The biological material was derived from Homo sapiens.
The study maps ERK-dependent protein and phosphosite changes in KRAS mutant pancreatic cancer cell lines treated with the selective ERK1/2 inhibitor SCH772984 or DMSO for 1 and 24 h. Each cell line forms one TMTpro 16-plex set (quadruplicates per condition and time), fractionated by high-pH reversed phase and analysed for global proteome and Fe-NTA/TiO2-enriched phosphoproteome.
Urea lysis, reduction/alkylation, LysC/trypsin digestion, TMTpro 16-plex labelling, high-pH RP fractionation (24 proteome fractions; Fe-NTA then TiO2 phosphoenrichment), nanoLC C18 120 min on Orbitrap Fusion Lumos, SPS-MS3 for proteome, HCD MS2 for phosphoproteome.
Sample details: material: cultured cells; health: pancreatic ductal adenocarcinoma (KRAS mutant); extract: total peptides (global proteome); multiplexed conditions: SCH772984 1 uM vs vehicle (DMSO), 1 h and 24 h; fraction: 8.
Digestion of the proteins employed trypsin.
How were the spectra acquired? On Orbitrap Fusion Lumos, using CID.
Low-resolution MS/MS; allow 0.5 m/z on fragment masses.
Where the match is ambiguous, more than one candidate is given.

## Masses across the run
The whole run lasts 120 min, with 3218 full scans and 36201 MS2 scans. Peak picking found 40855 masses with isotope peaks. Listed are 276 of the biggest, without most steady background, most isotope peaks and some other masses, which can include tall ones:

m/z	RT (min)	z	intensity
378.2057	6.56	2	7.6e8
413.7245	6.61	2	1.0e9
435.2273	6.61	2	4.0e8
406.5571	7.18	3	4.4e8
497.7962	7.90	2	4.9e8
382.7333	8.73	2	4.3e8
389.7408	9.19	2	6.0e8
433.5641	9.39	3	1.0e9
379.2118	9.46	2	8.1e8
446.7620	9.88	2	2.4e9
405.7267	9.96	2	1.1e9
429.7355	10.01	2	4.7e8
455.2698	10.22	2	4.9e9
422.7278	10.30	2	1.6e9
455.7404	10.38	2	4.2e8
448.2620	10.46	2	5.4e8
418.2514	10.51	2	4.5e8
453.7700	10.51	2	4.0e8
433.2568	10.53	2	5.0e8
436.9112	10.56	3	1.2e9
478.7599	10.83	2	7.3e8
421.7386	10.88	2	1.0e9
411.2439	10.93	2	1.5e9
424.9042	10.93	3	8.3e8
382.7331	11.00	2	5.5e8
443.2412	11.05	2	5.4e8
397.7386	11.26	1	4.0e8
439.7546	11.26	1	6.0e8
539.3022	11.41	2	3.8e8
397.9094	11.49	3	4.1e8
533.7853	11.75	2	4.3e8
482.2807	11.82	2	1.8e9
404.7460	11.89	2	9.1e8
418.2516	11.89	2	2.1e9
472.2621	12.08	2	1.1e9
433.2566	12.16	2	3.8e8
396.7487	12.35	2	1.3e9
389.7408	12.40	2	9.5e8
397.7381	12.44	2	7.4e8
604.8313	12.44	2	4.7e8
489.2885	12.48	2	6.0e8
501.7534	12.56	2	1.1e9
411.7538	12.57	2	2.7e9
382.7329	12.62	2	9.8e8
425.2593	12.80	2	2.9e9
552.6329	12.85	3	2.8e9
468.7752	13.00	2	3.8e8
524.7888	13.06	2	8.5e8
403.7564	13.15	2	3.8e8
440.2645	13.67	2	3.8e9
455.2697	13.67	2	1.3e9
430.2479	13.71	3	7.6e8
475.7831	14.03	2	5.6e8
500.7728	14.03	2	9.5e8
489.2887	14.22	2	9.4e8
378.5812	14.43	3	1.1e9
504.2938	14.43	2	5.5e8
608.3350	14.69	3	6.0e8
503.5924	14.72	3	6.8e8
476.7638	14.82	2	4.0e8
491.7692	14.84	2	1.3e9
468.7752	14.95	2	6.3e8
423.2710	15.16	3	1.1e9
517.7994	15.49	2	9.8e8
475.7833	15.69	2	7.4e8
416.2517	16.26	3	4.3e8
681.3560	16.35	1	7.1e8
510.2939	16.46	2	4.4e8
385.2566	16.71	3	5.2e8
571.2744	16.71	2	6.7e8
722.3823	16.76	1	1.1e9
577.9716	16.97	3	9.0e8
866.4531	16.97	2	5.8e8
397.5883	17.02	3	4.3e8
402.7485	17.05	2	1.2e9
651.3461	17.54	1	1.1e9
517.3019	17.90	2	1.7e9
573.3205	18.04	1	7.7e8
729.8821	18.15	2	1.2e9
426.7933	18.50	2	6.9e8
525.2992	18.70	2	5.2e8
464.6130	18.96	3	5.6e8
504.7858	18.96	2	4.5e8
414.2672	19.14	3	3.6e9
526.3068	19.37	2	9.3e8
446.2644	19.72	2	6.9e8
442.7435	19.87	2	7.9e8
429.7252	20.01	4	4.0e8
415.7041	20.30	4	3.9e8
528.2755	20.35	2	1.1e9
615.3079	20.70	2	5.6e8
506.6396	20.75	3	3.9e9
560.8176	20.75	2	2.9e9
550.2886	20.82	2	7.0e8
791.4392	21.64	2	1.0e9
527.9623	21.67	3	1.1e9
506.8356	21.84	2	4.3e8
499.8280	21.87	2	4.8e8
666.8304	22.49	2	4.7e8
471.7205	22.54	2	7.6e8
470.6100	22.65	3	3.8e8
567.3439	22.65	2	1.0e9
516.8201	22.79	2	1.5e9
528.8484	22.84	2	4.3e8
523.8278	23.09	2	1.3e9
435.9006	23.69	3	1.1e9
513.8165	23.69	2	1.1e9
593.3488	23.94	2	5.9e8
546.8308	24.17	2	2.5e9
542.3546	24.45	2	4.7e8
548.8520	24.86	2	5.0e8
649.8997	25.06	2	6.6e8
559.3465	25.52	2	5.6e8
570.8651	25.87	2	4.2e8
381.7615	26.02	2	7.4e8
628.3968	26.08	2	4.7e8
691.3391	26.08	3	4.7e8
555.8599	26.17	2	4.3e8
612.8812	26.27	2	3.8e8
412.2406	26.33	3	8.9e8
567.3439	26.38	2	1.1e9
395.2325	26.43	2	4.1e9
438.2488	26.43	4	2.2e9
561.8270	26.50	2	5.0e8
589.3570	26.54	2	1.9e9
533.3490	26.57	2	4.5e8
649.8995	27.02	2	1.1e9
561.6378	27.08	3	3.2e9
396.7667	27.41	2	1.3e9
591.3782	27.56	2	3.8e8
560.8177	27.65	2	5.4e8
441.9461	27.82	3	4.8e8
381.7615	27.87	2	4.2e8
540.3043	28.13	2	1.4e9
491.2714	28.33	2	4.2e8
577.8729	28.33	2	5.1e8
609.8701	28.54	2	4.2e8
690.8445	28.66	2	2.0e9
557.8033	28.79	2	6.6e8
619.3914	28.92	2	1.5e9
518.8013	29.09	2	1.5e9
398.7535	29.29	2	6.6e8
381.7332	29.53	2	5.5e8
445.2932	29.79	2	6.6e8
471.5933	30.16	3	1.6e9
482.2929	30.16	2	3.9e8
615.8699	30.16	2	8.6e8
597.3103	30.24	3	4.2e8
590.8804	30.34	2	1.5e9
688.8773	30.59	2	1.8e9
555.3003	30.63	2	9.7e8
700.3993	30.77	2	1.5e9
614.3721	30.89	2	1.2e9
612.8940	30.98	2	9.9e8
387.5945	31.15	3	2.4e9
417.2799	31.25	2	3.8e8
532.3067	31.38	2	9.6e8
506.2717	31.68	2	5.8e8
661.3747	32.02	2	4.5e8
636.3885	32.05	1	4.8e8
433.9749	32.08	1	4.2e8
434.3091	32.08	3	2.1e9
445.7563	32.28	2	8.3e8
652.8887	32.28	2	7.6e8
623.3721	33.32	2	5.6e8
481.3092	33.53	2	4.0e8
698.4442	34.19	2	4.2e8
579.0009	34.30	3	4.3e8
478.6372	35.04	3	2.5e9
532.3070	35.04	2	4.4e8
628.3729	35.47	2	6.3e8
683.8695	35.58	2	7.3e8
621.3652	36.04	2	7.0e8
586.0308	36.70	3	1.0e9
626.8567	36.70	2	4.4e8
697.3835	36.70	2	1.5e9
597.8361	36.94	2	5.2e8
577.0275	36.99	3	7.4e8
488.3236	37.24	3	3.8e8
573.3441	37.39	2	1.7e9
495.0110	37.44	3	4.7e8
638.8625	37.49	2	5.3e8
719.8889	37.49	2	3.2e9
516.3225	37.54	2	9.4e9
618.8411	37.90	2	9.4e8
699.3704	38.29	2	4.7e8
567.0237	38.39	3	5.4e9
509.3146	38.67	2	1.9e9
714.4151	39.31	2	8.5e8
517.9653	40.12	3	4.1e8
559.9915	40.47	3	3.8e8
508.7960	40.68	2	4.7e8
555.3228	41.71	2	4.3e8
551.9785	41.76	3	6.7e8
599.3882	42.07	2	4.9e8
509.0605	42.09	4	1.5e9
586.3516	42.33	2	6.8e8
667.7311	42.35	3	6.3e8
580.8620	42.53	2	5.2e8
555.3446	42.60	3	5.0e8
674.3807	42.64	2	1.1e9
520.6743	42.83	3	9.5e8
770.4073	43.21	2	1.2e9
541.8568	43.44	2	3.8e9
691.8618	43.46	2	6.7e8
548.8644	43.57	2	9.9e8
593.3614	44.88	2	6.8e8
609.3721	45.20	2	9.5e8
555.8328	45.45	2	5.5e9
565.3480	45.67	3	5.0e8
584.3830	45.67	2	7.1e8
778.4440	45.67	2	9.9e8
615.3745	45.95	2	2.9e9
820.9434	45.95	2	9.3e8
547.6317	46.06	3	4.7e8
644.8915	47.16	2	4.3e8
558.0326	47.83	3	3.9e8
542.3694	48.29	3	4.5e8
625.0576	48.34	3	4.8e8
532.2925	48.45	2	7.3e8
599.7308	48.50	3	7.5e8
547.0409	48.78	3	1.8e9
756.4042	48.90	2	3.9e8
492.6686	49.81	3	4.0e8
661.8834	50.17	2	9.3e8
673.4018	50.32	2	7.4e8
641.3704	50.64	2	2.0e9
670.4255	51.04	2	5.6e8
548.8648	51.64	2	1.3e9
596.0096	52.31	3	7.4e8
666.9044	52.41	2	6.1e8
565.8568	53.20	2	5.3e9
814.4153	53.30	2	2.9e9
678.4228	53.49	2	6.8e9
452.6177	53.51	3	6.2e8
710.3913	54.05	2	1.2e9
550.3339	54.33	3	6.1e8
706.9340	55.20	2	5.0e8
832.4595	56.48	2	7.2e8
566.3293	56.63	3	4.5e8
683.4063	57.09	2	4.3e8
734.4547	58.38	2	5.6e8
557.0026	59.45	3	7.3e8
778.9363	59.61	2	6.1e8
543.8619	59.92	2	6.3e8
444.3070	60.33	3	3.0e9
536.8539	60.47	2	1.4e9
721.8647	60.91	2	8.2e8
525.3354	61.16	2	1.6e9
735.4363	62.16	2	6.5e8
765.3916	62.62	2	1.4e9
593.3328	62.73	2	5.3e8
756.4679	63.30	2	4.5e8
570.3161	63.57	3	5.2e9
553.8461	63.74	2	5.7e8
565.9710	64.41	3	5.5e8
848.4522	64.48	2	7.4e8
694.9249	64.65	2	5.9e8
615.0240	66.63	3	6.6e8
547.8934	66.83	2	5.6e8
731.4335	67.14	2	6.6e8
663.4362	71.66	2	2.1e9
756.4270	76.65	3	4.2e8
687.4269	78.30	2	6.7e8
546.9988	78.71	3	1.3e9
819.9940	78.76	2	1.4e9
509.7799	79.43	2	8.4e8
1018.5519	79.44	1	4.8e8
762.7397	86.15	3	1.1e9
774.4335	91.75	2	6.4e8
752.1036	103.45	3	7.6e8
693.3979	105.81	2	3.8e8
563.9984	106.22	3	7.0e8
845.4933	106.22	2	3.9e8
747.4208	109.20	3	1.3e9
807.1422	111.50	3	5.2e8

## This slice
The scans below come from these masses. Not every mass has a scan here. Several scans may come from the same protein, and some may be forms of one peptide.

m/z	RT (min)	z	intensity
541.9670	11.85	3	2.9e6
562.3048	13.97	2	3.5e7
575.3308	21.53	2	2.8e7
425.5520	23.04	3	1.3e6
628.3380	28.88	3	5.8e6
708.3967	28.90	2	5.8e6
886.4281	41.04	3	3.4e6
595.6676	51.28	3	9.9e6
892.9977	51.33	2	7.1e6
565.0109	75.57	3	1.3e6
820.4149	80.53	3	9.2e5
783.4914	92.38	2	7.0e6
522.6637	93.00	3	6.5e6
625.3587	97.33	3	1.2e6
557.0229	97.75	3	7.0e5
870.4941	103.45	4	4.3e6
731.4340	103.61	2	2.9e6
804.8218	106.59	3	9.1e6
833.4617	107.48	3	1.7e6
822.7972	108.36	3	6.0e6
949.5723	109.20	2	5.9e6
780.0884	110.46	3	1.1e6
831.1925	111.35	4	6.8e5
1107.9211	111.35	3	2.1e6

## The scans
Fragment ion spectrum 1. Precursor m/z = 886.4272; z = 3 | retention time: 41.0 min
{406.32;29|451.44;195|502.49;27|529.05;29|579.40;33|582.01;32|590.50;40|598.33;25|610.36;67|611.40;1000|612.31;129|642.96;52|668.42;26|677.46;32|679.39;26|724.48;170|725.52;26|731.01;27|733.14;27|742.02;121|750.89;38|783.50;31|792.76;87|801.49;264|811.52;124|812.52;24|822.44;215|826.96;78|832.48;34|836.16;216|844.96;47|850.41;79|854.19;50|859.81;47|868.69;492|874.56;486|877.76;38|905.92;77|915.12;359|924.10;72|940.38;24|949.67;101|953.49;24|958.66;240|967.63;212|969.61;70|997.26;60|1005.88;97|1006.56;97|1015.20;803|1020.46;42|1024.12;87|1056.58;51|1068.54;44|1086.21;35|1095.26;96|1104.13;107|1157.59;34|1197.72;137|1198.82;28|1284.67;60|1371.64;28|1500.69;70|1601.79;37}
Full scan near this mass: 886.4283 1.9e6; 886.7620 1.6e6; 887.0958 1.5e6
Best hit: (+304.21)-TGTDSNSTESSETSTGSLC(+57.02)K(+304.21)
Reliability: firm, 99%
Source protein: Formin-binding protein 4 (FNBP4, Q8N3X1)
Assigned peaks:
mz,ion
451.44,y1 +K(+304.21)
611.40,y2 +C(+57.02)
724.48,y3 +L
811.52,y4 +S
868.69,y5 +G
969.61,y6 +T
1056.58,y7 +S
529.05,y7(2+)
1157.59,y8 +T
579.40,y8(2+)
731.01,y11(2+) +SSE
406.32,b1 +(+304.21)-T
679.39,b4 +GTD
1068.54,b8
1197.72,b9 +E
1284.67,b10 +S
642.96,b10(2+)
1371.64,b11 +S
1500.69,b12 +E
750.89,b12(2+)
1601.79,b13 +T
801.49,b13(2+)
844.96,b14(2+) +S
924.10,b16(2+) +TG
1024.12,b18(2+) +SL
1104.13,b19(2+) +C(+57.02)
949.67,b7-H2O
677.46,b11-H2O(2+)
742.02,b12-H2O(2+)
792.76,b13-H2O(2+)
836.16,b14-H2O(2+)
915.12,b16-H2O(2+)
958.66,b17-H2O(2+)
1015.20,b18-H2O(2+)
1095.26,b19-H2O(2+)
967.63,b7 or b17(2+)
612.31,y2 iso1
725.52,y3 iso1
812.52,y4 iso1
1198.82,b9 iso1

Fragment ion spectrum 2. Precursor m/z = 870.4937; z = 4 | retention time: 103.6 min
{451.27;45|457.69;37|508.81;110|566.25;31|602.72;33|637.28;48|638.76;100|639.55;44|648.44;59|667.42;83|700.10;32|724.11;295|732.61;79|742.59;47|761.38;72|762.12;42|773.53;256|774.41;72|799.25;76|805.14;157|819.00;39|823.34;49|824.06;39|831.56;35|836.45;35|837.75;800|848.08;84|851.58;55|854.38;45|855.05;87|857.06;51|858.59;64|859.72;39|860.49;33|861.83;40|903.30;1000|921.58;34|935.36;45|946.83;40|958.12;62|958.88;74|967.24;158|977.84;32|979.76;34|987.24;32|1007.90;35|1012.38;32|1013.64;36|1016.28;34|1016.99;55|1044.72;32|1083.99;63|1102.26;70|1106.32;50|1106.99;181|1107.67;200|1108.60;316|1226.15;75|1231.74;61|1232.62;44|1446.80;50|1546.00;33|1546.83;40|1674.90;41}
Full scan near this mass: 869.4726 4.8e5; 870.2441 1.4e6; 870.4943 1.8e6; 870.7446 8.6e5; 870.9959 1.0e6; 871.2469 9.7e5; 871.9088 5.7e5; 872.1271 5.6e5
Best hit: (+304.21)-LIRPEYAWIVQPVSGAVYDRPGASPK(+304.21) selected as M+1
Reliability: firm, 98%
Source protein: Nuclear pore complex protein Nup160 (NUP160, Q12769)
Assigned peaks:
mz,ion
451.27,y1 +K(+304.21)
508.81,y7(2+)
805.14,y13(2+)
854.38,y14(2+) +V
903.30,y15(2+) +P
967.24,y16(2+) +Q
667.42,b8(2+)
724.11,b9(2+) +I
1546.00,b10 +V
773.53,b10(2+)
837.75,b11(2+) +Q
1231.74,b19(2+)

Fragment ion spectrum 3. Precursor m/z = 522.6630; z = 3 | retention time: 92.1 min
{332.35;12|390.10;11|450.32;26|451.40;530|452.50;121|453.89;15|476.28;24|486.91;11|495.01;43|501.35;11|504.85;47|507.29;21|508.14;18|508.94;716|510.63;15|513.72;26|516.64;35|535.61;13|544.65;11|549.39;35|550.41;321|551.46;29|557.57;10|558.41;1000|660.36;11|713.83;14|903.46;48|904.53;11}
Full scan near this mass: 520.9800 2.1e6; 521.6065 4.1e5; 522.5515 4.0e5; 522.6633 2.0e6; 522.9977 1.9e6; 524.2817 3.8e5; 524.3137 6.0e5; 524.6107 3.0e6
Best hit: (+304.21)-EILQDLVK(+304.21)
Reliability: firm, 99%
Source protein: Proteasome adapter and scaffold protein ECM29 (ECPAS, Q5VYK3)
Assigned peaks:
mz,ion
451.40,y1 +K(+304.21)
550.41,y2 +V
903.46,b5
508.94,b6(2+) +L
558.41,b7(2+) +V
549.39,b7-H2O(2+)
516.64,precursor-H2O(3+)
551.46,y2 iso1
904.53,b5 iso1

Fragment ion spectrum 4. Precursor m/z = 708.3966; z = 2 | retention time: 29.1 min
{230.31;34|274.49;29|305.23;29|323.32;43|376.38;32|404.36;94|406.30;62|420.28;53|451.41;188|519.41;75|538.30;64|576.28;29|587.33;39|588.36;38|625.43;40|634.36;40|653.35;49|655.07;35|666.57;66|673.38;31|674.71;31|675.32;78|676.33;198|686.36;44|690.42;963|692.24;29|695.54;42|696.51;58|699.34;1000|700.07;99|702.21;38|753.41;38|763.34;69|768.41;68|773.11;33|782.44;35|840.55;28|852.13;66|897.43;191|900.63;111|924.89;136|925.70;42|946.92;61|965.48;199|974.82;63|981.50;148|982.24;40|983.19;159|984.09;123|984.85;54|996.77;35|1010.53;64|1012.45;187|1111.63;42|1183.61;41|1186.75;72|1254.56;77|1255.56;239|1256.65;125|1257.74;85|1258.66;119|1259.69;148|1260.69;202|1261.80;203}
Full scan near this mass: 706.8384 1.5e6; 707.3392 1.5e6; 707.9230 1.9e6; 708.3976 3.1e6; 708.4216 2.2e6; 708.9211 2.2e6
Best hit: (+304.21)-TLDEDSK(+304.21)
Reliability: good, 95%
Source protein: DEP domain-containing protein 7 (DEPDC7, Q96QD5)
Assigned peaks:
mz,ion
451.41,y1 +K(+304.21)
538.30,y2 +S
653.35,y3 +D
782.44,y4 +E
897.43,y5 +D
1010.53,y6 +L
406.30,b1 +(+304.21)-T
519.41,b2 +L
634.36,b3 +D
763.34,b4 +E
965.48,b6 +DS
699.34,precursor-H2O(2+)

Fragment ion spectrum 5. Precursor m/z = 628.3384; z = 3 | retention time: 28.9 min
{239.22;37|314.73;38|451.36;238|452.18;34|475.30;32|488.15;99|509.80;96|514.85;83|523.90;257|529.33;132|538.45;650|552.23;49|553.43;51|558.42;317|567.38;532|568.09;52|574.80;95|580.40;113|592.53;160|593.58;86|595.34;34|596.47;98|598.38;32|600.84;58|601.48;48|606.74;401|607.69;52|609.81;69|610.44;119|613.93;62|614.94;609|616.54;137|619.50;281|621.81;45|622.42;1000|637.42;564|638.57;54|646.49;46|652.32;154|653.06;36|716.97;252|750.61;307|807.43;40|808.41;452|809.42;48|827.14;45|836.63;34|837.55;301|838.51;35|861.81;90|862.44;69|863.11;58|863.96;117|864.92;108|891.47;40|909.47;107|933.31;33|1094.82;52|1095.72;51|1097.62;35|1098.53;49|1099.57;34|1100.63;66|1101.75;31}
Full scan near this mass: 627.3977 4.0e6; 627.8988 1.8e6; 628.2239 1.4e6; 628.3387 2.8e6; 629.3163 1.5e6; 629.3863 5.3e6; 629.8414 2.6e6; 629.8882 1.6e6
Best hit: (+304.21)-ASETDTHSIGEK(+304.21)
Reliability: firm, 99%
Source protein: BCL2/adenovirus E1B 19 kDa protein-interacting protein 3 (BNIP3, Q12983)
Assigned peaks:
mz,ion
451.36,y1 +K(+304.21)
580.40,y2 +E
637.42,y3 +G
750.61,y4 +I
837.55,y5 +S
488.15,y6(2+) +H
538.45,y7(2+) +T
646.49,y9(2+) +TD
808.41,b5
909.47,b6 +T
523.90,b7(2+) +H
567.38,b8(2+) +S
652.32,b10(2+) +IG
716.97,b11(2+) +E
619.50,y3-H2O
529.33,y7-H2O(2+)
891.47,b6-H2O
514.85,b7-H2O(2+)
558.42,b8-H2O(2+)
614.94,b9-H2O(2+)
622.42,precursor-H2O(3+)
452.18,y1 iso1
638.57,y3 iso1
809.42,b5 iso1
838.51,y5 iso1

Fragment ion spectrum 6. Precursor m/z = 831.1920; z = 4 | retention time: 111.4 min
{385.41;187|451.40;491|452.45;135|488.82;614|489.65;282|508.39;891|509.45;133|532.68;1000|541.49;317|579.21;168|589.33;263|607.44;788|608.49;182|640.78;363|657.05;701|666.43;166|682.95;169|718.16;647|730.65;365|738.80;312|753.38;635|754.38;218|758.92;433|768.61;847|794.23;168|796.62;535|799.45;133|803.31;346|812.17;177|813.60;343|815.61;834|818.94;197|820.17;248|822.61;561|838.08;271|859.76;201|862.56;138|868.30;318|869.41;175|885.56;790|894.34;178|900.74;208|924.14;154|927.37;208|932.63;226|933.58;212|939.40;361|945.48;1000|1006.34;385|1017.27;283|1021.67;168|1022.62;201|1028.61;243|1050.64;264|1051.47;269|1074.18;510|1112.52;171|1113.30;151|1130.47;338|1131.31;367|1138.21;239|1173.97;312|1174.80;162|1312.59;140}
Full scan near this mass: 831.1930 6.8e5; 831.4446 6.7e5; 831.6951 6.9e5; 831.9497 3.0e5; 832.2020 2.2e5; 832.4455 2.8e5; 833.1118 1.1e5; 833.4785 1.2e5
Best hit: (+304.21)-FTLSPEDQGPLDIEWLISPADNQK(+304.21)
Reliability: firm, 99%
Source protein: Coxsackievirus and adenovirus receptor (CXADR, P78310)
Assigned peaks:
mz,ion
451.40,y1 +K(+304.21)
579.21,y2 +Q
488.82,y6(2+)
1050.64,y16(2+)
666.43,b3 +(+304.21)-FTL
753.38,b4 +S
924.14,b14(2+)
1017.27,b15(2+) +W
1130.47,b17(2+) +LI
1173.97,b18(2+) +S
862.56,y5-NH3
803.31,b12(2+) or y11(2+)
859.76,y12(2+) or b13(2+)
452.45,y1 iso1
754.38,b4 iso1

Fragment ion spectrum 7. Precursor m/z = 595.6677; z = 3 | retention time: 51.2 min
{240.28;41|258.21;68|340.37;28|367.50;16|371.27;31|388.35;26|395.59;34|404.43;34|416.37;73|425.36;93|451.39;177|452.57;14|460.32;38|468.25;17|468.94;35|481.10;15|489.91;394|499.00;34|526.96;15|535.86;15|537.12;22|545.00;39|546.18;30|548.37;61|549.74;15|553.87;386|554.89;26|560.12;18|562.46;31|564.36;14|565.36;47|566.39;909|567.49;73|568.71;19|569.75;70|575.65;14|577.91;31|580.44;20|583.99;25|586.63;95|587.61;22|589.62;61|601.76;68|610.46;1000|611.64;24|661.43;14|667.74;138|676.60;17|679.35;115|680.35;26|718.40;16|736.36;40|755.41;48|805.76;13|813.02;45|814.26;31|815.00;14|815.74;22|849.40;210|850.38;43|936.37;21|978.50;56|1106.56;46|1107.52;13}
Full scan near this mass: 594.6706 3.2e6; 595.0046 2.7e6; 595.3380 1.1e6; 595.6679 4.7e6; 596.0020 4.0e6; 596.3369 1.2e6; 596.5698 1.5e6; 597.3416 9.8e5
Best hit: (+304.21)-NESTIEQIDK(+304.21)
Reliability: firm, 99%
Source protein: Tyrosine-protein phosphatase non-receptor type 12 (PTPN12, Q05209)
Assigned peaks:
mz,ion
451.39,y1 +K(+304.21)
566.39,y2 +D
679.35,y3 +I
340.37,y3(2+)
404.43,y4(2+) +Q
468.94,y5(2+) +E
736.36,b4
849.40,b5 +I
425.36,b5(2+)
978.50,b6 +E
489.91,b6(2+)
1106.56,b7 +Q
553.87,b7(2+)
610.46,b8(2+) +I
667.74,b9(2+) +D
452.57,y1 iso1
567.49,y2 iso1
680.35,y3 iso1
850.38,b5 iso1
1107.52,b7 iso1

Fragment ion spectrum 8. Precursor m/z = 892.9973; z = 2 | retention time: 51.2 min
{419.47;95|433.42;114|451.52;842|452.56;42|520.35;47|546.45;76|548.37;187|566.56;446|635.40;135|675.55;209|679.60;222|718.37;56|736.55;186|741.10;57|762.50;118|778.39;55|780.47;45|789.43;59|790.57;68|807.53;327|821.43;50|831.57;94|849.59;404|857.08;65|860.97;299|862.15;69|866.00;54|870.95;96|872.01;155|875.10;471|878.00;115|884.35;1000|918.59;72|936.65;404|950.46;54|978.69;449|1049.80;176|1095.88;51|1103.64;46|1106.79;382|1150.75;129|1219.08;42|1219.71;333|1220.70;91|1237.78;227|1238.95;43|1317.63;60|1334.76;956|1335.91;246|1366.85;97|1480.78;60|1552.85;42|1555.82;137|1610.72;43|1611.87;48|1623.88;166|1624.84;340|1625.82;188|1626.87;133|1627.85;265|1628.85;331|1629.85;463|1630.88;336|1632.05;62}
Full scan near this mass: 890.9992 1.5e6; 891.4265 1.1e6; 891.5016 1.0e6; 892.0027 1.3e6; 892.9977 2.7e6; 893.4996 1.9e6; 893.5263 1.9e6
Same neutral mass as scan 7, in a different charge state and at about the same time. The peaks in common include that scan's b4, b5, b6, b7, y1, y2 and y3.
Best hit: (+304.21)-NESTIEQIDK(+304.21)
Reliability: firm, 99%
Source protein: Tyrosine-protein phosphatase non-receptor type 12 (PTPN12, Q05209)
Assigned peaks:
mz,ion
451.52,y1 +K(+304.21)
566.56,y2 +D
679.60,y3 +I
807.53,y4 +Q
936.65,y5 +E
1049.80,y6 +I
1150.75,y7 +T
1237.78,y8 +S
1366.85,y9 +E
419.47,b1 +(+304.21)-N
548.37,b2 +E
635.40,b3 +S
736.55,b4 +T
849.59,b5 +I
978.69,b6 +E
1106.79,b7 +Q
1219.71,b8 +I
1334.76,b9 +D
433.42,y1-H2O
790.57,y4-NH3
918.59,y5-H2O
718.37,b4-H2O
831.57,b5-H2O
520.35,a2
884.35,precursor-H2O(2+)
452.56,y1 iso1
1220.70,b8 iso1
1238.95,y8 iso1
1335.91,b9 iso1

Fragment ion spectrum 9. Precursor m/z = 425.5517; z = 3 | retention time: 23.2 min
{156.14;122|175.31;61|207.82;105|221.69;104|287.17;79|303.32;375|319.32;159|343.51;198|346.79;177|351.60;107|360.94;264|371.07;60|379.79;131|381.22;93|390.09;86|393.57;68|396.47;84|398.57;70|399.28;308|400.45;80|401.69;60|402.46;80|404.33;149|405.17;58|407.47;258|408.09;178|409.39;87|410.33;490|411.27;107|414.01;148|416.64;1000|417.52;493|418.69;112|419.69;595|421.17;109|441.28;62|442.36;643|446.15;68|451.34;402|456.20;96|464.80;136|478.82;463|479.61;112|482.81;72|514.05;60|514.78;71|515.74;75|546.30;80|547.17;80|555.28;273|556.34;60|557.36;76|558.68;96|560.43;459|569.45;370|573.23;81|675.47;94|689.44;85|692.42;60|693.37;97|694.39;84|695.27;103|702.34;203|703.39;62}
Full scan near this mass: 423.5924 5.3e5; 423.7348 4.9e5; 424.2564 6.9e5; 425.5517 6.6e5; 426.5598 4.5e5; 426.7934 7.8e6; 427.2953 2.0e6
Best hit: (+304.21)-HMFVHYH
Reliability: firm, 99%
Source protein: Mitogen-activated protein kinase kinase kinase 2 (MAP3K2, Q9Y2U5)
Assigned peaks:
mz,ion
156.14,y1 +H
319.32,y2 +Y
456.20,y3 +H
555.28,y4 +V
442.36,b1 +(+304.21)-H
221.69,b1(2+)
287.17,b2(2+) +M
360.94,b3(2+) +F
410.33,b4(2+) +V
478.82,b5(2+) +H
560.43,b6(2+) +Y
692.42,a3
702.34,y5 or b3-H2O
419.69,precursor-H2O(3+)
556.34,y4 iso1

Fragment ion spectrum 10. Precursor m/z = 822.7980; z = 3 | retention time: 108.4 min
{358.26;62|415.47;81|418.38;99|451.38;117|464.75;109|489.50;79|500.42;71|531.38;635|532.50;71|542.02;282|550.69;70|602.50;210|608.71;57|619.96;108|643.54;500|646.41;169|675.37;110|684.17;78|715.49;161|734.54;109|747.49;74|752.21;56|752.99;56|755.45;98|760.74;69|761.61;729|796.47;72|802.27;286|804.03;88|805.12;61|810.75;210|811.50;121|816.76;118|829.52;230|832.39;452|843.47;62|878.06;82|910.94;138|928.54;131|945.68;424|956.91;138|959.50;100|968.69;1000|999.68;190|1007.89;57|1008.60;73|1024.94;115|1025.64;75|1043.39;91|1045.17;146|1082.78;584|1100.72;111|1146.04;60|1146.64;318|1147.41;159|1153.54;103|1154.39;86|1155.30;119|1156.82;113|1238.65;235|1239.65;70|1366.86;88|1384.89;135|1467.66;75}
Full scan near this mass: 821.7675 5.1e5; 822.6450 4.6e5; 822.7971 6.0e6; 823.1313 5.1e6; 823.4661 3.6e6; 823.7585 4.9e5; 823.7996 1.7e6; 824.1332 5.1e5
Best hit: (+304.21)-LALLNVATQGVHLWDLQDR
Reliability: firm, 99%
Source protein: WD repeat-containing protein 26 (WDR26, Q9H7D7)
Assigned peaks:
mz,ion
531.38,y4
646.41,y5 +D
832.39,y6 +W
945.68,y7 +L
542.02,y8(2+) +H
1238.65,y10 +GV
619.96,y10(2+)
1467.66,y12 +TQ
734.54,y12(2+)
489.50,b2 +(+304.21)-LA
602.50,b3 +L
715.49,b4 +L
829.52,b5 +N
415.47,b5(2+)
999.68,b7 +VA
500.42,b7(2+)
1100.72,b8 +T
643.54,b10(2+) +QG
1384.89,b11 +V
761.61,b12(2+) +H
910.94,b14(2+) +LW
968.69,b15(2+) +D
1146.64,b18(2+) +LQD
811.50,b5-H2O
959.50,b15-H2O(2+)
418.38,b1 or y3
928.54,b6 or y7-NH3
1024.94,y18(2+) or b16(2+)
1082.78,y8 or b8-H2O
1366.86,y11 or b11-H2O
532.50,y4 iso1
1239.65,y10 iso1

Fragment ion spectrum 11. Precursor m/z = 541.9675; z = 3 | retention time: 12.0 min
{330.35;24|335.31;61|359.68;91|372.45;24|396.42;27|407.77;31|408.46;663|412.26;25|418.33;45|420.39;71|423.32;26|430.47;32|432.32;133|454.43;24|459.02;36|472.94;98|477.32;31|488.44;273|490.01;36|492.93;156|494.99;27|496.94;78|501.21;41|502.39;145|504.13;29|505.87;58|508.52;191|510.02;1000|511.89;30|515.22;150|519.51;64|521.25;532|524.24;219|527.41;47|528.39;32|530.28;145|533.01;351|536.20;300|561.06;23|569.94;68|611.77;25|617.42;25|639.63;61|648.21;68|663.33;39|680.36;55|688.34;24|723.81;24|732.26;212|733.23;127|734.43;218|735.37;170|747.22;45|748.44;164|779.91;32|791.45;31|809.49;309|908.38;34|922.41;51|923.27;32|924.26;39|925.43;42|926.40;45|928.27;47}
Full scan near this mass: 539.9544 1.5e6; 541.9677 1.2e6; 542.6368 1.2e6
Best hit: (+304.21)-RAPADEGHRPLT
Reliability: firm, 98%
Source protein: Small integral membrane protein 13 (SMIM13, P0DJ93)
Assigned peaks:
mz,ion
330.35,y3 +PLT
680.36,y6 +GHR
809.49,y7 +E
408.46,b5(2+)
472.94,b6(2+) +E
432.32,b9(3+) +GHR
502.39,b11(3+) +PL
515.22,b2-NH3
536.20,precursor-H2O(3+)

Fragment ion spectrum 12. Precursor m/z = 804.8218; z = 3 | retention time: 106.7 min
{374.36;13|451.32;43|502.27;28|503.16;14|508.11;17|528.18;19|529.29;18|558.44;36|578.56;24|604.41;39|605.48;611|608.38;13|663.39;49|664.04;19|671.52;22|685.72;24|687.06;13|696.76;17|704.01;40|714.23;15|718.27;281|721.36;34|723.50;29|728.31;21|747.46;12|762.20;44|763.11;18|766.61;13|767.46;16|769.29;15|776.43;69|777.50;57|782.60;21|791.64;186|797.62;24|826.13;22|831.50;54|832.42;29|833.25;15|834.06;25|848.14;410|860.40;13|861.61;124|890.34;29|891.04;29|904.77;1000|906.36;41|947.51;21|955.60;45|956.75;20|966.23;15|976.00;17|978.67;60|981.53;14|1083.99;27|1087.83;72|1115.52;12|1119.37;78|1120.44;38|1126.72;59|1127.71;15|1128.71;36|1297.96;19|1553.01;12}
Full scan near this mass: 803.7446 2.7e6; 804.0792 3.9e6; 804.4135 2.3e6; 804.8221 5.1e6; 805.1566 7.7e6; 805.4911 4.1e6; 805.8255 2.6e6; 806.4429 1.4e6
Best hit: (+304.21)-GTSIVVPEPLHFLLPGK(+304.21)
Reliability: firm, 99%
Source protein: Ufm1-specific protease 2 (UFSP2, Q9NUQ7)
Assigned peaks:
mz,ion
451.32,y1 +K(+304.21)
605.48,y3 +PG
831.50,y5 +LL
978.67,y6 +F
558.44,y7(2+) +H
776.43,y11(2+)
826.13,y12(2+) +V
861.61,b6
791.64,b12(2+)
848.14,b13(2+) +L
904.77,b14(2+) +L
782.60,b12-H2O(2+)
718.27,b11(2+) or y4
832.42,y5 iso1

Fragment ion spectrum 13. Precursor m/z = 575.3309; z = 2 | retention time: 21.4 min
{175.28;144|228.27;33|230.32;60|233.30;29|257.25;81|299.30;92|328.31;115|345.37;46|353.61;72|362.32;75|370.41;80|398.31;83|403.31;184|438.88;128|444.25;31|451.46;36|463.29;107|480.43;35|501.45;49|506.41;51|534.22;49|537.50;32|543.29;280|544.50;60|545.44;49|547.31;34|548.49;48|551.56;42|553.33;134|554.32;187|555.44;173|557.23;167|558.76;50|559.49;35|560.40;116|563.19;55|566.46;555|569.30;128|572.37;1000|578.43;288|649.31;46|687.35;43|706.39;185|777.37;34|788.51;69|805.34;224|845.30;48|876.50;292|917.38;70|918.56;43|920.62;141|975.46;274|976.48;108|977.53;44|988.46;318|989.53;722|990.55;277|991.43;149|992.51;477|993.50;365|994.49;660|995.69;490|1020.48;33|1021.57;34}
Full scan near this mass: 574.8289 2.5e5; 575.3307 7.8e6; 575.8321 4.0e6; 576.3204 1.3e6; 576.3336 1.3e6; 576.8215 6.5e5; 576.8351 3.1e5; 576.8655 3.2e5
Best hit: (+304.21)-GTDAGVAVR
Reliability: firm, 99%
Source protein: Nondiscriminating glutamyl-tRNA synthetase EARS2, mitochondrial (EARS2, Q5JPH6)
Assigned peaks:
mz,ion
175.28,y1 +R
345.37,y3 +AV
444.25,y4 +V
501.45,y5 +G
572.37,y6 +A
687.35,y7 +D
788.51,y8 +T
362.32,b1 +(+304.21)-G
463.29,b2 +T
578.43,b3 +D
649.31,b4 +A
706.39,b5 +G
805.34,b6 +V
876.50,b7 +A
975.46,b8 +V
257.25,y2-NH3
328.31,y3-NH3
560.40,b3-H2O
566.46,precursor-H2O(2+)
976.48,b8 iso1

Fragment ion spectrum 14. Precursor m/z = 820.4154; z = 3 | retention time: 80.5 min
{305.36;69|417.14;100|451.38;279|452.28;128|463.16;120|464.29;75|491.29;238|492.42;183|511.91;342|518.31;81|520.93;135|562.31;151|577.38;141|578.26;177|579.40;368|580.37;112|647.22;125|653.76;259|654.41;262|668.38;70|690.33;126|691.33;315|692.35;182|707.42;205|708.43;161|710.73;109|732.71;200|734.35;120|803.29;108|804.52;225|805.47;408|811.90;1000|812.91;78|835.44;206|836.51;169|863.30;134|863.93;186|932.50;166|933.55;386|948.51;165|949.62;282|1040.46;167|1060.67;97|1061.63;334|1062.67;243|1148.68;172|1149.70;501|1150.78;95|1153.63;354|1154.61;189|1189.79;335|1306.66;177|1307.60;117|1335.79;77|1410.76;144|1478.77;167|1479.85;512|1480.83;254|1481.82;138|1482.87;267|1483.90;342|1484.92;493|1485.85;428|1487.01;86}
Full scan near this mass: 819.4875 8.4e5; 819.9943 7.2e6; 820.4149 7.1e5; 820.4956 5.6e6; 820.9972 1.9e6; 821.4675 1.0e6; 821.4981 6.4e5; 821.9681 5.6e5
Best hit: (+304.21)-FQNC(+57.02)SVLPGGVYVSETQNR
Reliability: good, 90%
Source protein: Nuclear pore complex protein Nup160 (NUP160, Q12769)
Assigned peaks:
mz,ion
417.14,y3 +QNR
518.31,y4 +T
647.22,y5 +E
734.35,y6 +S
1306.66,y12
653.76,y12(2+)
710.73,y13(2+) +L
803.29,y15(2+) +SV
1040.46,b6
520.93,b6(2+)
1153.63,b7 +L
732.71,b11(2+)
863.93,b13(2+) +YV
562.31,b2-H2O
1154.61,b7 iso1

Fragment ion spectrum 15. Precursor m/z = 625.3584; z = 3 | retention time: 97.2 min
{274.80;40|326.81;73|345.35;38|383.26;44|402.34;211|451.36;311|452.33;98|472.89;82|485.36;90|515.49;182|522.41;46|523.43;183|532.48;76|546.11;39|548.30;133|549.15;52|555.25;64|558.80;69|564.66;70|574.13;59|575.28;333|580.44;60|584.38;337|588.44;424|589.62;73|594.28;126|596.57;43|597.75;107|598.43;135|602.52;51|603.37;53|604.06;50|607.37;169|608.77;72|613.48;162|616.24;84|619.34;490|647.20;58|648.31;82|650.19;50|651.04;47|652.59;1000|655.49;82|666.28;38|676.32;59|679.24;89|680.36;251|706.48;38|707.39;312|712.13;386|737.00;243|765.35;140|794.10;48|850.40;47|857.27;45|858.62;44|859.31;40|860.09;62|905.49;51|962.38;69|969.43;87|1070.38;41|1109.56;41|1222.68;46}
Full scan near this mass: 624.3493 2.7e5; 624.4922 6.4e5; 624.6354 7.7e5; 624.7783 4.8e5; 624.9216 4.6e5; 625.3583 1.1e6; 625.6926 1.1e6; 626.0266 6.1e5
Best hit: (+304.21)-FAPSPTGFLHLGGLR
Reliability: firm, 99%
Source protein: Nondiscriminating glutamyl-tRNA synthetase EARS2, mitochondrial (EARS2, Q5JPH6)
Assigned peaks:
mz,ion
345.35,y3 +GLR
402.34,y4 +G
515.49,y5 +L
652.59,y6 +H
326.81,y6(2+)
383.26,y7(2+) +L
969.43,y9 +GF
485.36,y9(2+)
584.38,y11(2+) +PT
451.36,y13(3+) +PS
712.13,y14(2+) +A
523.43,b2 +(+304.21)-FA
707.39,b4 +PS
905.49,b6 +PT
1109.56,b8 +GF
1222.68,b9 +L
680.36,b10(2+) +H
737.00,b11(2+) +L
794.10,b13(2+) +GG
602.52,b3-H2O
472.89,b7-H2O(2+)
765.35,y7 or b12(2+)

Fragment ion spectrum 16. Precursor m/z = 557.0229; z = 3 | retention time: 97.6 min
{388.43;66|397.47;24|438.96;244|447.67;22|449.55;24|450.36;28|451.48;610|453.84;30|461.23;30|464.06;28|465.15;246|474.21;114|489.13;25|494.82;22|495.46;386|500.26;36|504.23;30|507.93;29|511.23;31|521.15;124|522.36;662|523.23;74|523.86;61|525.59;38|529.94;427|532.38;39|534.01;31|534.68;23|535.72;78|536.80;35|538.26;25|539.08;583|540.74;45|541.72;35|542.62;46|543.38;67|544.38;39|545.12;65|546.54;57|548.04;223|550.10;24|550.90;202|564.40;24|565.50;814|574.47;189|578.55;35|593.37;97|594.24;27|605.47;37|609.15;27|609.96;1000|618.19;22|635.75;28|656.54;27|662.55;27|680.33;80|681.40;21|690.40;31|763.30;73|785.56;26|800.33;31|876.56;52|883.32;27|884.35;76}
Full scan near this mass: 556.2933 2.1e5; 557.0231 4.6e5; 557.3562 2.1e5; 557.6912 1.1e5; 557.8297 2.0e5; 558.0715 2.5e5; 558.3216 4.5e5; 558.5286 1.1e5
Best hit: (+304.21)-VPYVIISAAK(+304.21)
Reliability: firm, 99%
Source protein: DNA polymerase delta catalytic subunit (POLD1, P28340)
Assigned peaks:
mz,ion
451.48,y1 +K(+304.21)
522.36,y2 +A
593.37,y3 +A
680.33,y4 +S
876.56,b5
438.96,b5(2+)
495.46,b6(2+) +I
539.08,b7(2+) +S
574.47,b8(2+) +A
609.96,b9(2+) +A
529.94,b7-H2O(2+)
565.50,b8-H2O(2+)
550.90,precursor-H2O(3+)
523.23,y2 iso1
594.24,y3 iso1
681.40,y4 iso1

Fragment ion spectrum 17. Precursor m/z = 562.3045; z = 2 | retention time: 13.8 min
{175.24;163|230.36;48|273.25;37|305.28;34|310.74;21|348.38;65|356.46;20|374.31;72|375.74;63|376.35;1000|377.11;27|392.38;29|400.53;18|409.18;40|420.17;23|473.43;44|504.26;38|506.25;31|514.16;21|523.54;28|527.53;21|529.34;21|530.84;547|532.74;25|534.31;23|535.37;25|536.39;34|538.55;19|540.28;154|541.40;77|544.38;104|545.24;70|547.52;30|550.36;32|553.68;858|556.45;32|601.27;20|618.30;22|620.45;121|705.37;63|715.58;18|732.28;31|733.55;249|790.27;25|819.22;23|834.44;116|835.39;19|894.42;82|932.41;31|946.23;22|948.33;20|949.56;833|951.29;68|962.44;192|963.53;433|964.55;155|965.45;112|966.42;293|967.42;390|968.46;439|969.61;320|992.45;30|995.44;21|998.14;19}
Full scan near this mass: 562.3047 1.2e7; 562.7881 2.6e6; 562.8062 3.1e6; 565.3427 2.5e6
Best hit: (+304.21)-SNNLTDR
Reliability: good, 85%
Source protein: Histone-arginine methyltransferase CARM1 (CARM1, Q86X55)
Assigned peaks:
mz,ion
175.24,y1 +R
392.38,b1 +(+304.21)-S
506.25,b2 +N
620.45,b3 +N
733.55,b4 +L
834.44,b5 +T
949.56,b6 +D
273.25,y2-NH3
374.31,y3-NH3
553.68,precursor-H2O(2+)
835.39,b5 iso1

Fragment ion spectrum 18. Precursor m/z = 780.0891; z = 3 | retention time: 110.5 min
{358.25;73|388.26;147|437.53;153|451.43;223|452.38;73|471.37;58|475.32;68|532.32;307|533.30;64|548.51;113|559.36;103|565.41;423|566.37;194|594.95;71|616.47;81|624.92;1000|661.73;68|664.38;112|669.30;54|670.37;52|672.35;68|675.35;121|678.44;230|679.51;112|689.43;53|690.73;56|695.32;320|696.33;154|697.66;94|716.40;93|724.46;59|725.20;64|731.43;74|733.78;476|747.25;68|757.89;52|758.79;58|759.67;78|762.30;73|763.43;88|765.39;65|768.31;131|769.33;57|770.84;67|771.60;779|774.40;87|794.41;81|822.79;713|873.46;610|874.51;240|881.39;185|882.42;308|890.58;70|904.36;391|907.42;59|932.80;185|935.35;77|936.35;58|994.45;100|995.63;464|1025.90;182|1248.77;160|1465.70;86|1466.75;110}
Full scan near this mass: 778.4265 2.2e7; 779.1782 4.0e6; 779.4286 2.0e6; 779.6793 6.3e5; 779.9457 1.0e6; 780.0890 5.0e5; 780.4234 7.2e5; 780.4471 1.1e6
Best hit: (+304.21)-LEQVVPAFQDLVYGWNR
Reliability: firm, 99%
Source protein: Nondiscriminating glutamyl-tRNA synthetase EARS2, mitochondrial (EARS2, Q5JPH6)
Assigned peaks:
mz,ion
475.32,y3 +WNR
532.32,y4 +G
695.32,y5 +Y
794.41,y6 +V
907.42,y7 +L
1465.70,y12
733.78,y12(2+)
675.35,b3 +(+304.21)-LEQ
873.46,b5 +VV
437.53,b5(2+)
594.95,b8(2+) +PAF
716.40,b10(2+) +QD
822.79,b12(2+) +LV
904.36,b13(2+) +Y
932.80,b14(2+) +G
1025.90,b15(2+) +W
890.58,y7-NH3
724.46,y12-H2O(2+)
533.30,y4 iso1
696.33,y5 iso1
874.51,b5 iso1

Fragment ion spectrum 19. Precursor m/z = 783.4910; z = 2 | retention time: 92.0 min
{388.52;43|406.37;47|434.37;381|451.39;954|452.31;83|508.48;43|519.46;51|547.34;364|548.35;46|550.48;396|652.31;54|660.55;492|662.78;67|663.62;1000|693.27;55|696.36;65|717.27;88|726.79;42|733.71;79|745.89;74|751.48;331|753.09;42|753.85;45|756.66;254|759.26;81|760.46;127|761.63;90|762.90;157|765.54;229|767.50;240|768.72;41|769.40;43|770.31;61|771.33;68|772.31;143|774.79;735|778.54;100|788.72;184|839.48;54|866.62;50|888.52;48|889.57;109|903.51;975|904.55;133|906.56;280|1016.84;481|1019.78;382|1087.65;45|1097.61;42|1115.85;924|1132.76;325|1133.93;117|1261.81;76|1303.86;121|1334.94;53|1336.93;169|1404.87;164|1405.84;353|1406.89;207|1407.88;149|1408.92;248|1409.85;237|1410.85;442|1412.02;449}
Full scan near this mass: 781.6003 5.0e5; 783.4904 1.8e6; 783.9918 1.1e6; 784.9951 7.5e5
The same neutral mass as scan 3, in a different charge state and at about the same time. The peaks in common include that scan's b5, y1 and y2.
Best hit: (+304.21)-EILQDLVK(+304.21)
Reliability: firm, 99%
Source protein: Proteasome adapter and scaffold protein ECM29 (ECPAS, Q5VYK3)
Assigned peaks:
mz,ion
451.39,y1 +K(+304.21)
550.48,y2 +V
663.62,y3 +L
778.54,y4 +D
906.56,y5 +Q
1019.78,y6 +L
1132.76,y7 +I
434.37,b1 +(+304.21)-E
547.34,b2 +I
660.55,b3 +L
788.72,b4 +Q
903.51,b5 +D
1016.84,b6 +L
1115.85,b7 +V
888.52,y5-H2O
889.57,y5-NH3
406.37,a1
519.46,a2
760.46,y4-H2O or a4
774.79,precursor-H2O(2+)
452.31,y1 iso1
548.35,b2 iso1
904.55,b5 iso1
1133.93,y7 iso1

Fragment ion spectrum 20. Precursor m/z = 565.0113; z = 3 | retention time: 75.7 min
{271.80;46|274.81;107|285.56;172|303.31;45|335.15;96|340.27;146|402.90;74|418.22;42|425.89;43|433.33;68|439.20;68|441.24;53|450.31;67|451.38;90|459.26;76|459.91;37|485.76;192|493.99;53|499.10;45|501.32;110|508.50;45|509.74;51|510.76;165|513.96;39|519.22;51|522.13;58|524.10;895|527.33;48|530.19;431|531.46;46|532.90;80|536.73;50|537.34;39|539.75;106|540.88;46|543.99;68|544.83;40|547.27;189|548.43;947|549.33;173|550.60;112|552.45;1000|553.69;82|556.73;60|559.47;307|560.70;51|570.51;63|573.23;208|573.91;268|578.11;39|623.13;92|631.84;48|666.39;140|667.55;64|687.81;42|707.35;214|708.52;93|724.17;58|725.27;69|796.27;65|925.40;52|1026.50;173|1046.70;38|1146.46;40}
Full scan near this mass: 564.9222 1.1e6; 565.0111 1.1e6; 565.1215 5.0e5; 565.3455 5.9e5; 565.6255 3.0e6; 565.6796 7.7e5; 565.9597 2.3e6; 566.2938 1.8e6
Best hit: not identified

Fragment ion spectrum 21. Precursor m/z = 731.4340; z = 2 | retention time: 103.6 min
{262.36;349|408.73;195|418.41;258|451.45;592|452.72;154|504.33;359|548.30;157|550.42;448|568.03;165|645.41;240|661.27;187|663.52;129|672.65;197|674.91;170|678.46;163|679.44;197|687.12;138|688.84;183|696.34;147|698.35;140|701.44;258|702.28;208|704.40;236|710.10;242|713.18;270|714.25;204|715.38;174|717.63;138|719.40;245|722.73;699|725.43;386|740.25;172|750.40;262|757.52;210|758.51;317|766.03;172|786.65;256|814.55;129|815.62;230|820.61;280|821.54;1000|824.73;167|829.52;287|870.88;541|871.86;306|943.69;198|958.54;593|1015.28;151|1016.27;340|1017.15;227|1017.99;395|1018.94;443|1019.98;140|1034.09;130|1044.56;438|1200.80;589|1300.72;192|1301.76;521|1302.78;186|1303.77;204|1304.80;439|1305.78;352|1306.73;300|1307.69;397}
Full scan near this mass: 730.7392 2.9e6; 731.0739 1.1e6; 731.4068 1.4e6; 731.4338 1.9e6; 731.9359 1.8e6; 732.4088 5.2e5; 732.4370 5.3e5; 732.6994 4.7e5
Best hit: (+304.21)-LNLIAELESR
Reliability: firm, 99%
Source protein: Surfeit locus protein 1 (SURF1, Q15526)
Assigned peaks:
mz,ion
704.40,y6
1044.56,y9 +NLI
418.41,b1 +(+304.21)-L
645.41,b3 +NL
758.51,b4 +I
829.52,b5 +A
958.54,b6 +E
1200.80,b8 +LE
504.33,a2 or y4
722.73,precursor-H2O(2+)

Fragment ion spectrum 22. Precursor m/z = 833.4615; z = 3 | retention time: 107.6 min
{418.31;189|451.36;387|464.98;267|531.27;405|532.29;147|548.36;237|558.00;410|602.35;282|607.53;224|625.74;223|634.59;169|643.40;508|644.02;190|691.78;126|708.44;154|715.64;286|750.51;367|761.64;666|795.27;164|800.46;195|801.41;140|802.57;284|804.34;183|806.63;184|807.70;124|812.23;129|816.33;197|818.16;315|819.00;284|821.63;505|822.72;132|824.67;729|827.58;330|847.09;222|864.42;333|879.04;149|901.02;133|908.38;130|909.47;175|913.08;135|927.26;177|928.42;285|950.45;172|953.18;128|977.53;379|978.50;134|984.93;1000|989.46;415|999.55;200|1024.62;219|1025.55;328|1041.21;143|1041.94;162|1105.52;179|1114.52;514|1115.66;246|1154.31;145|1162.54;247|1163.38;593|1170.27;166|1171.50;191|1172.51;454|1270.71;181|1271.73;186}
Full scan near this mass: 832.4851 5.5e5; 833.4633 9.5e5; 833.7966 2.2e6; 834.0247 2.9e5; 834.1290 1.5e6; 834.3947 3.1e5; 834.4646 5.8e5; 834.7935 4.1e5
Relative to scan 10, the neutral mass is about 31.99 Da heavier. The peaks in common include scan 10's b3, b4, b7, b10(2+), b12(2+) and y4. Shifted by that mass, divided by the ion's charge: scan 10's b14(2+) to 927.26, b15(2+) to 984.93, b18(2+) to 1162.54, y6 to 864.42, y7 to 977.53.
Best hit: (+304.21)-LALLNVATQGVHLW(+31.99)DLQDR
Reliability: good, 90%
Source protein: WD repeat-containing protein 26 (WDR26, Q9H7D7)
Assigned peaks:
mz,ion
531.27,y4
864.42,y6 +W(+31.99)D
977.53,y7 +L
1114.52,y8 +H
558.00,y8(2+)
607.53,y9(2+) +V
1270.71,y10 +G
750.51,y12(2+) +TQ
602.35,b3 +(+304.21)-LAL
715.64,b4 +L
928.42,b6 +NV
999.55,b7 +A
643.40,b10(2+) +TQG
761.64,b12(2+) +VH
818.16,b13(2+) +L
927.26,b14(2+) +W(+31.99)
984.93,b15(2+) +D
1105.52,b17(2+) +LQ
1162.54,b18(2+) +D
634.59,b10-H2O(2+)
418.31,b1 or y3
1041.21,y18(2+) or b16(2+)
827.58,precursor-H2O(3+)
532.29,y4 iso1
978.50,y7 iso1
1115.66,y8 iso1

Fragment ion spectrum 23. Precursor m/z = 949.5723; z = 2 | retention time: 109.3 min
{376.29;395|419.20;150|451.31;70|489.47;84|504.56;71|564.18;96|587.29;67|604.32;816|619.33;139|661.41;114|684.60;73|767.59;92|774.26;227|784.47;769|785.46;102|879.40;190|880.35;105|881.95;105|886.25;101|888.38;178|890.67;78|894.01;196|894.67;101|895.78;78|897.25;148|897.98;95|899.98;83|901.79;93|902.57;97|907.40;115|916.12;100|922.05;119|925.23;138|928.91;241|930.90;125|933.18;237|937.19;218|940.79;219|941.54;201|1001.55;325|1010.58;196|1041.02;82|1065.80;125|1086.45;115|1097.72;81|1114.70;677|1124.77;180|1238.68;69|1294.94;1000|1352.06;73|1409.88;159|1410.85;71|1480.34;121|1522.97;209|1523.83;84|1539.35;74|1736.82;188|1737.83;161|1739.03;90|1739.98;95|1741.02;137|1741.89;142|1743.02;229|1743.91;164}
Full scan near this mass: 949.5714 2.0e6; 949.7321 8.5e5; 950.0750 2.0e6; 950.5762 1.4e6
Best hit: (+304.21)-AIDGLNLLPTLLQGR
Reliability: firm, 99%
Source protein: N-acetylgalactosamine-6-sulfatase (GALNS, P34059)
Assigned peaks:
mz,ion
784.47,y7
1010.58,y9 +LL
1124.77,y10 +N
619.33,y11(2+) +L
1294.94,y12 +G
1409.88,y13 +D
1522.97,y14 +I
376.29,b1 +(+304.21)-A
489.47,b2 +I
604.32,b3 +D
661.41,b4 +G
774.26,b5 +L
888.38,b6 +N
1001.55,b7 +L
1114.70,b8 +L
587.29,b3-NH3
1097.72,b8-NH3
940.79,precursor-H2O(2+)
785.46,y7 iso1
1410.85,y13 iso1
1523.83,y14 iso1

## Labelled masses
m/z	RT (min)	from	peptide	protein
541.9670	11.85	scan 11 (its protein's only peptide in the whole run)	(+304.21)-RAPADEGHRPLT	SMIM13 (rests on one peptide)
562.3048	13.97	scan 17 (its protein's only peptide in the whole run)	(+304.21)-SNNLTDR	CARM1 (rests on one peptide)
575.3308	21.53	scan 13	(+304.21)-GTDAGVAVR	EARS2
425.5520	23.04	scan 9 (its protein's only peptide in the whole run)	(+304.21)-HMFVHYH	MAP3K2 (rests on one peptide)
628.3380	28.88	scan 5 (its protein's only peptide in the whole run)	(+304.21)-ASETDTHSIGEK(+304.21)	BNIP3 (rests on one peptide)
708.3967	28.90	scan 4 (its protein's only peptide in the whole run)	(+304.21)-TLDEDSK(+304.21)	DEPDC7 (rests on one peptide)
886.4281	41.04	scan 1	(+304.21)-TGTDSNSTESSETSTGSLC(+57.02)K(+304.21)	FNBP4
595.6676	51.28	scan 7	(+304.21)-NESTIEQIDK(+304.21)	PTPN12
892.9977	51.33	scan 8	(+304.21)-NESTIEQIDK(+304.21)	PTPN12
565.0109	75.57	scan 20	not assigned	-
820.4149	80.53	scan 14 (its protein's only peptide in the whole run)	(+304.21)-FQNC(+57.02)SVLPGGVYVSETQNR	NUP160 (rests on one peptide)
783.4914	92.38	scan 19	(+304.21)-EILQDLVK(+304.21)	ECPAS
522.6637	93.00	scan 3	(+304.21)-EILQDLVK(+304.21)	ECPAS
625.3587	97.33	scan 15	(+304.21)-FAPSPTGFLHLGGLR	EARS2
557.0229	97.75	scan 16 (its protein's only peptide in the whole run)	(+304.21)-VPYVIISAAK(+304.21)	POLD1 (rests on one peptide)
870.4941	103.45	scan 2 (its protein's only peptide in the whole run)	(+304.21)-LIRPEYAWIVQPVSGAVYDRPGASPK(+304.21) selected as M+1	NUP160 (rests on one peptide)
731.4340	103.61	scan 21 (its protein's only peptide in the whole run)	(+304.21)-LNLIAELESR	SURF1 (rests on one peptide)
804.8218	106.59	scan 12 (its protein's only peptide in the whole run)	(+304.21)-GTSIVVPEPLHFLLPGK(+304.21)	UFSP2 (rests on one peptide)
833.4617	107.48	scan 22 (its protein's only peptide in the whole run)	(+304.21)-LALLNVATQGVHLW(+31.99)DLQDR	WDR26 (rests on one peptide)
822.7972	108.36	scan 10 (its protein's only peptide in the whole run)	(+304.21)-LALLNVATQGVHLWDLQDR	WDR26 (rests on one peptide)
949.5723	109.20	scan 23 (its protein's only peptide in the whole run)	(+304.21)-AIDGLNLLPTLLQGR	GALNS (rests on one peptide)
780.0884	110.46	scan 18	(+304.21)-LEQVVPAFQDLVYGWNR	EARS2
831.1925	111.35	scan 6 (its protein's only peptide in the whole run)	(+304.21)-FTLSPEDQGPLDIEWLISPADNQK(+304.21)	CXADR (rests on one peptide)
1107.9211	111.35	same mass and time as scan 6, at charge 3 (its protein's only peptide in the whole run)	(+304.21)-FTLSPEDQGPLDIEWLISPADNQK(+304.21)	CXADR (rests on one peptide)

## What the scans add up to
- Scans 2 and 14: 2 peptides of Nuclear pore complex protein Nup160 (NUP160, Q12769). These scans cover residues 132-150 and 1134-1159 of its 1436 residues.
- Scans 13, 15 and 18: 3 peptides of Nondiscriminating glutamyl-tRNA synthetase EARS2, mitochondrial (EARS2, Q5JPH6). These scans cover residues 30-38, 41-55 and 191-207 of its 523 residues.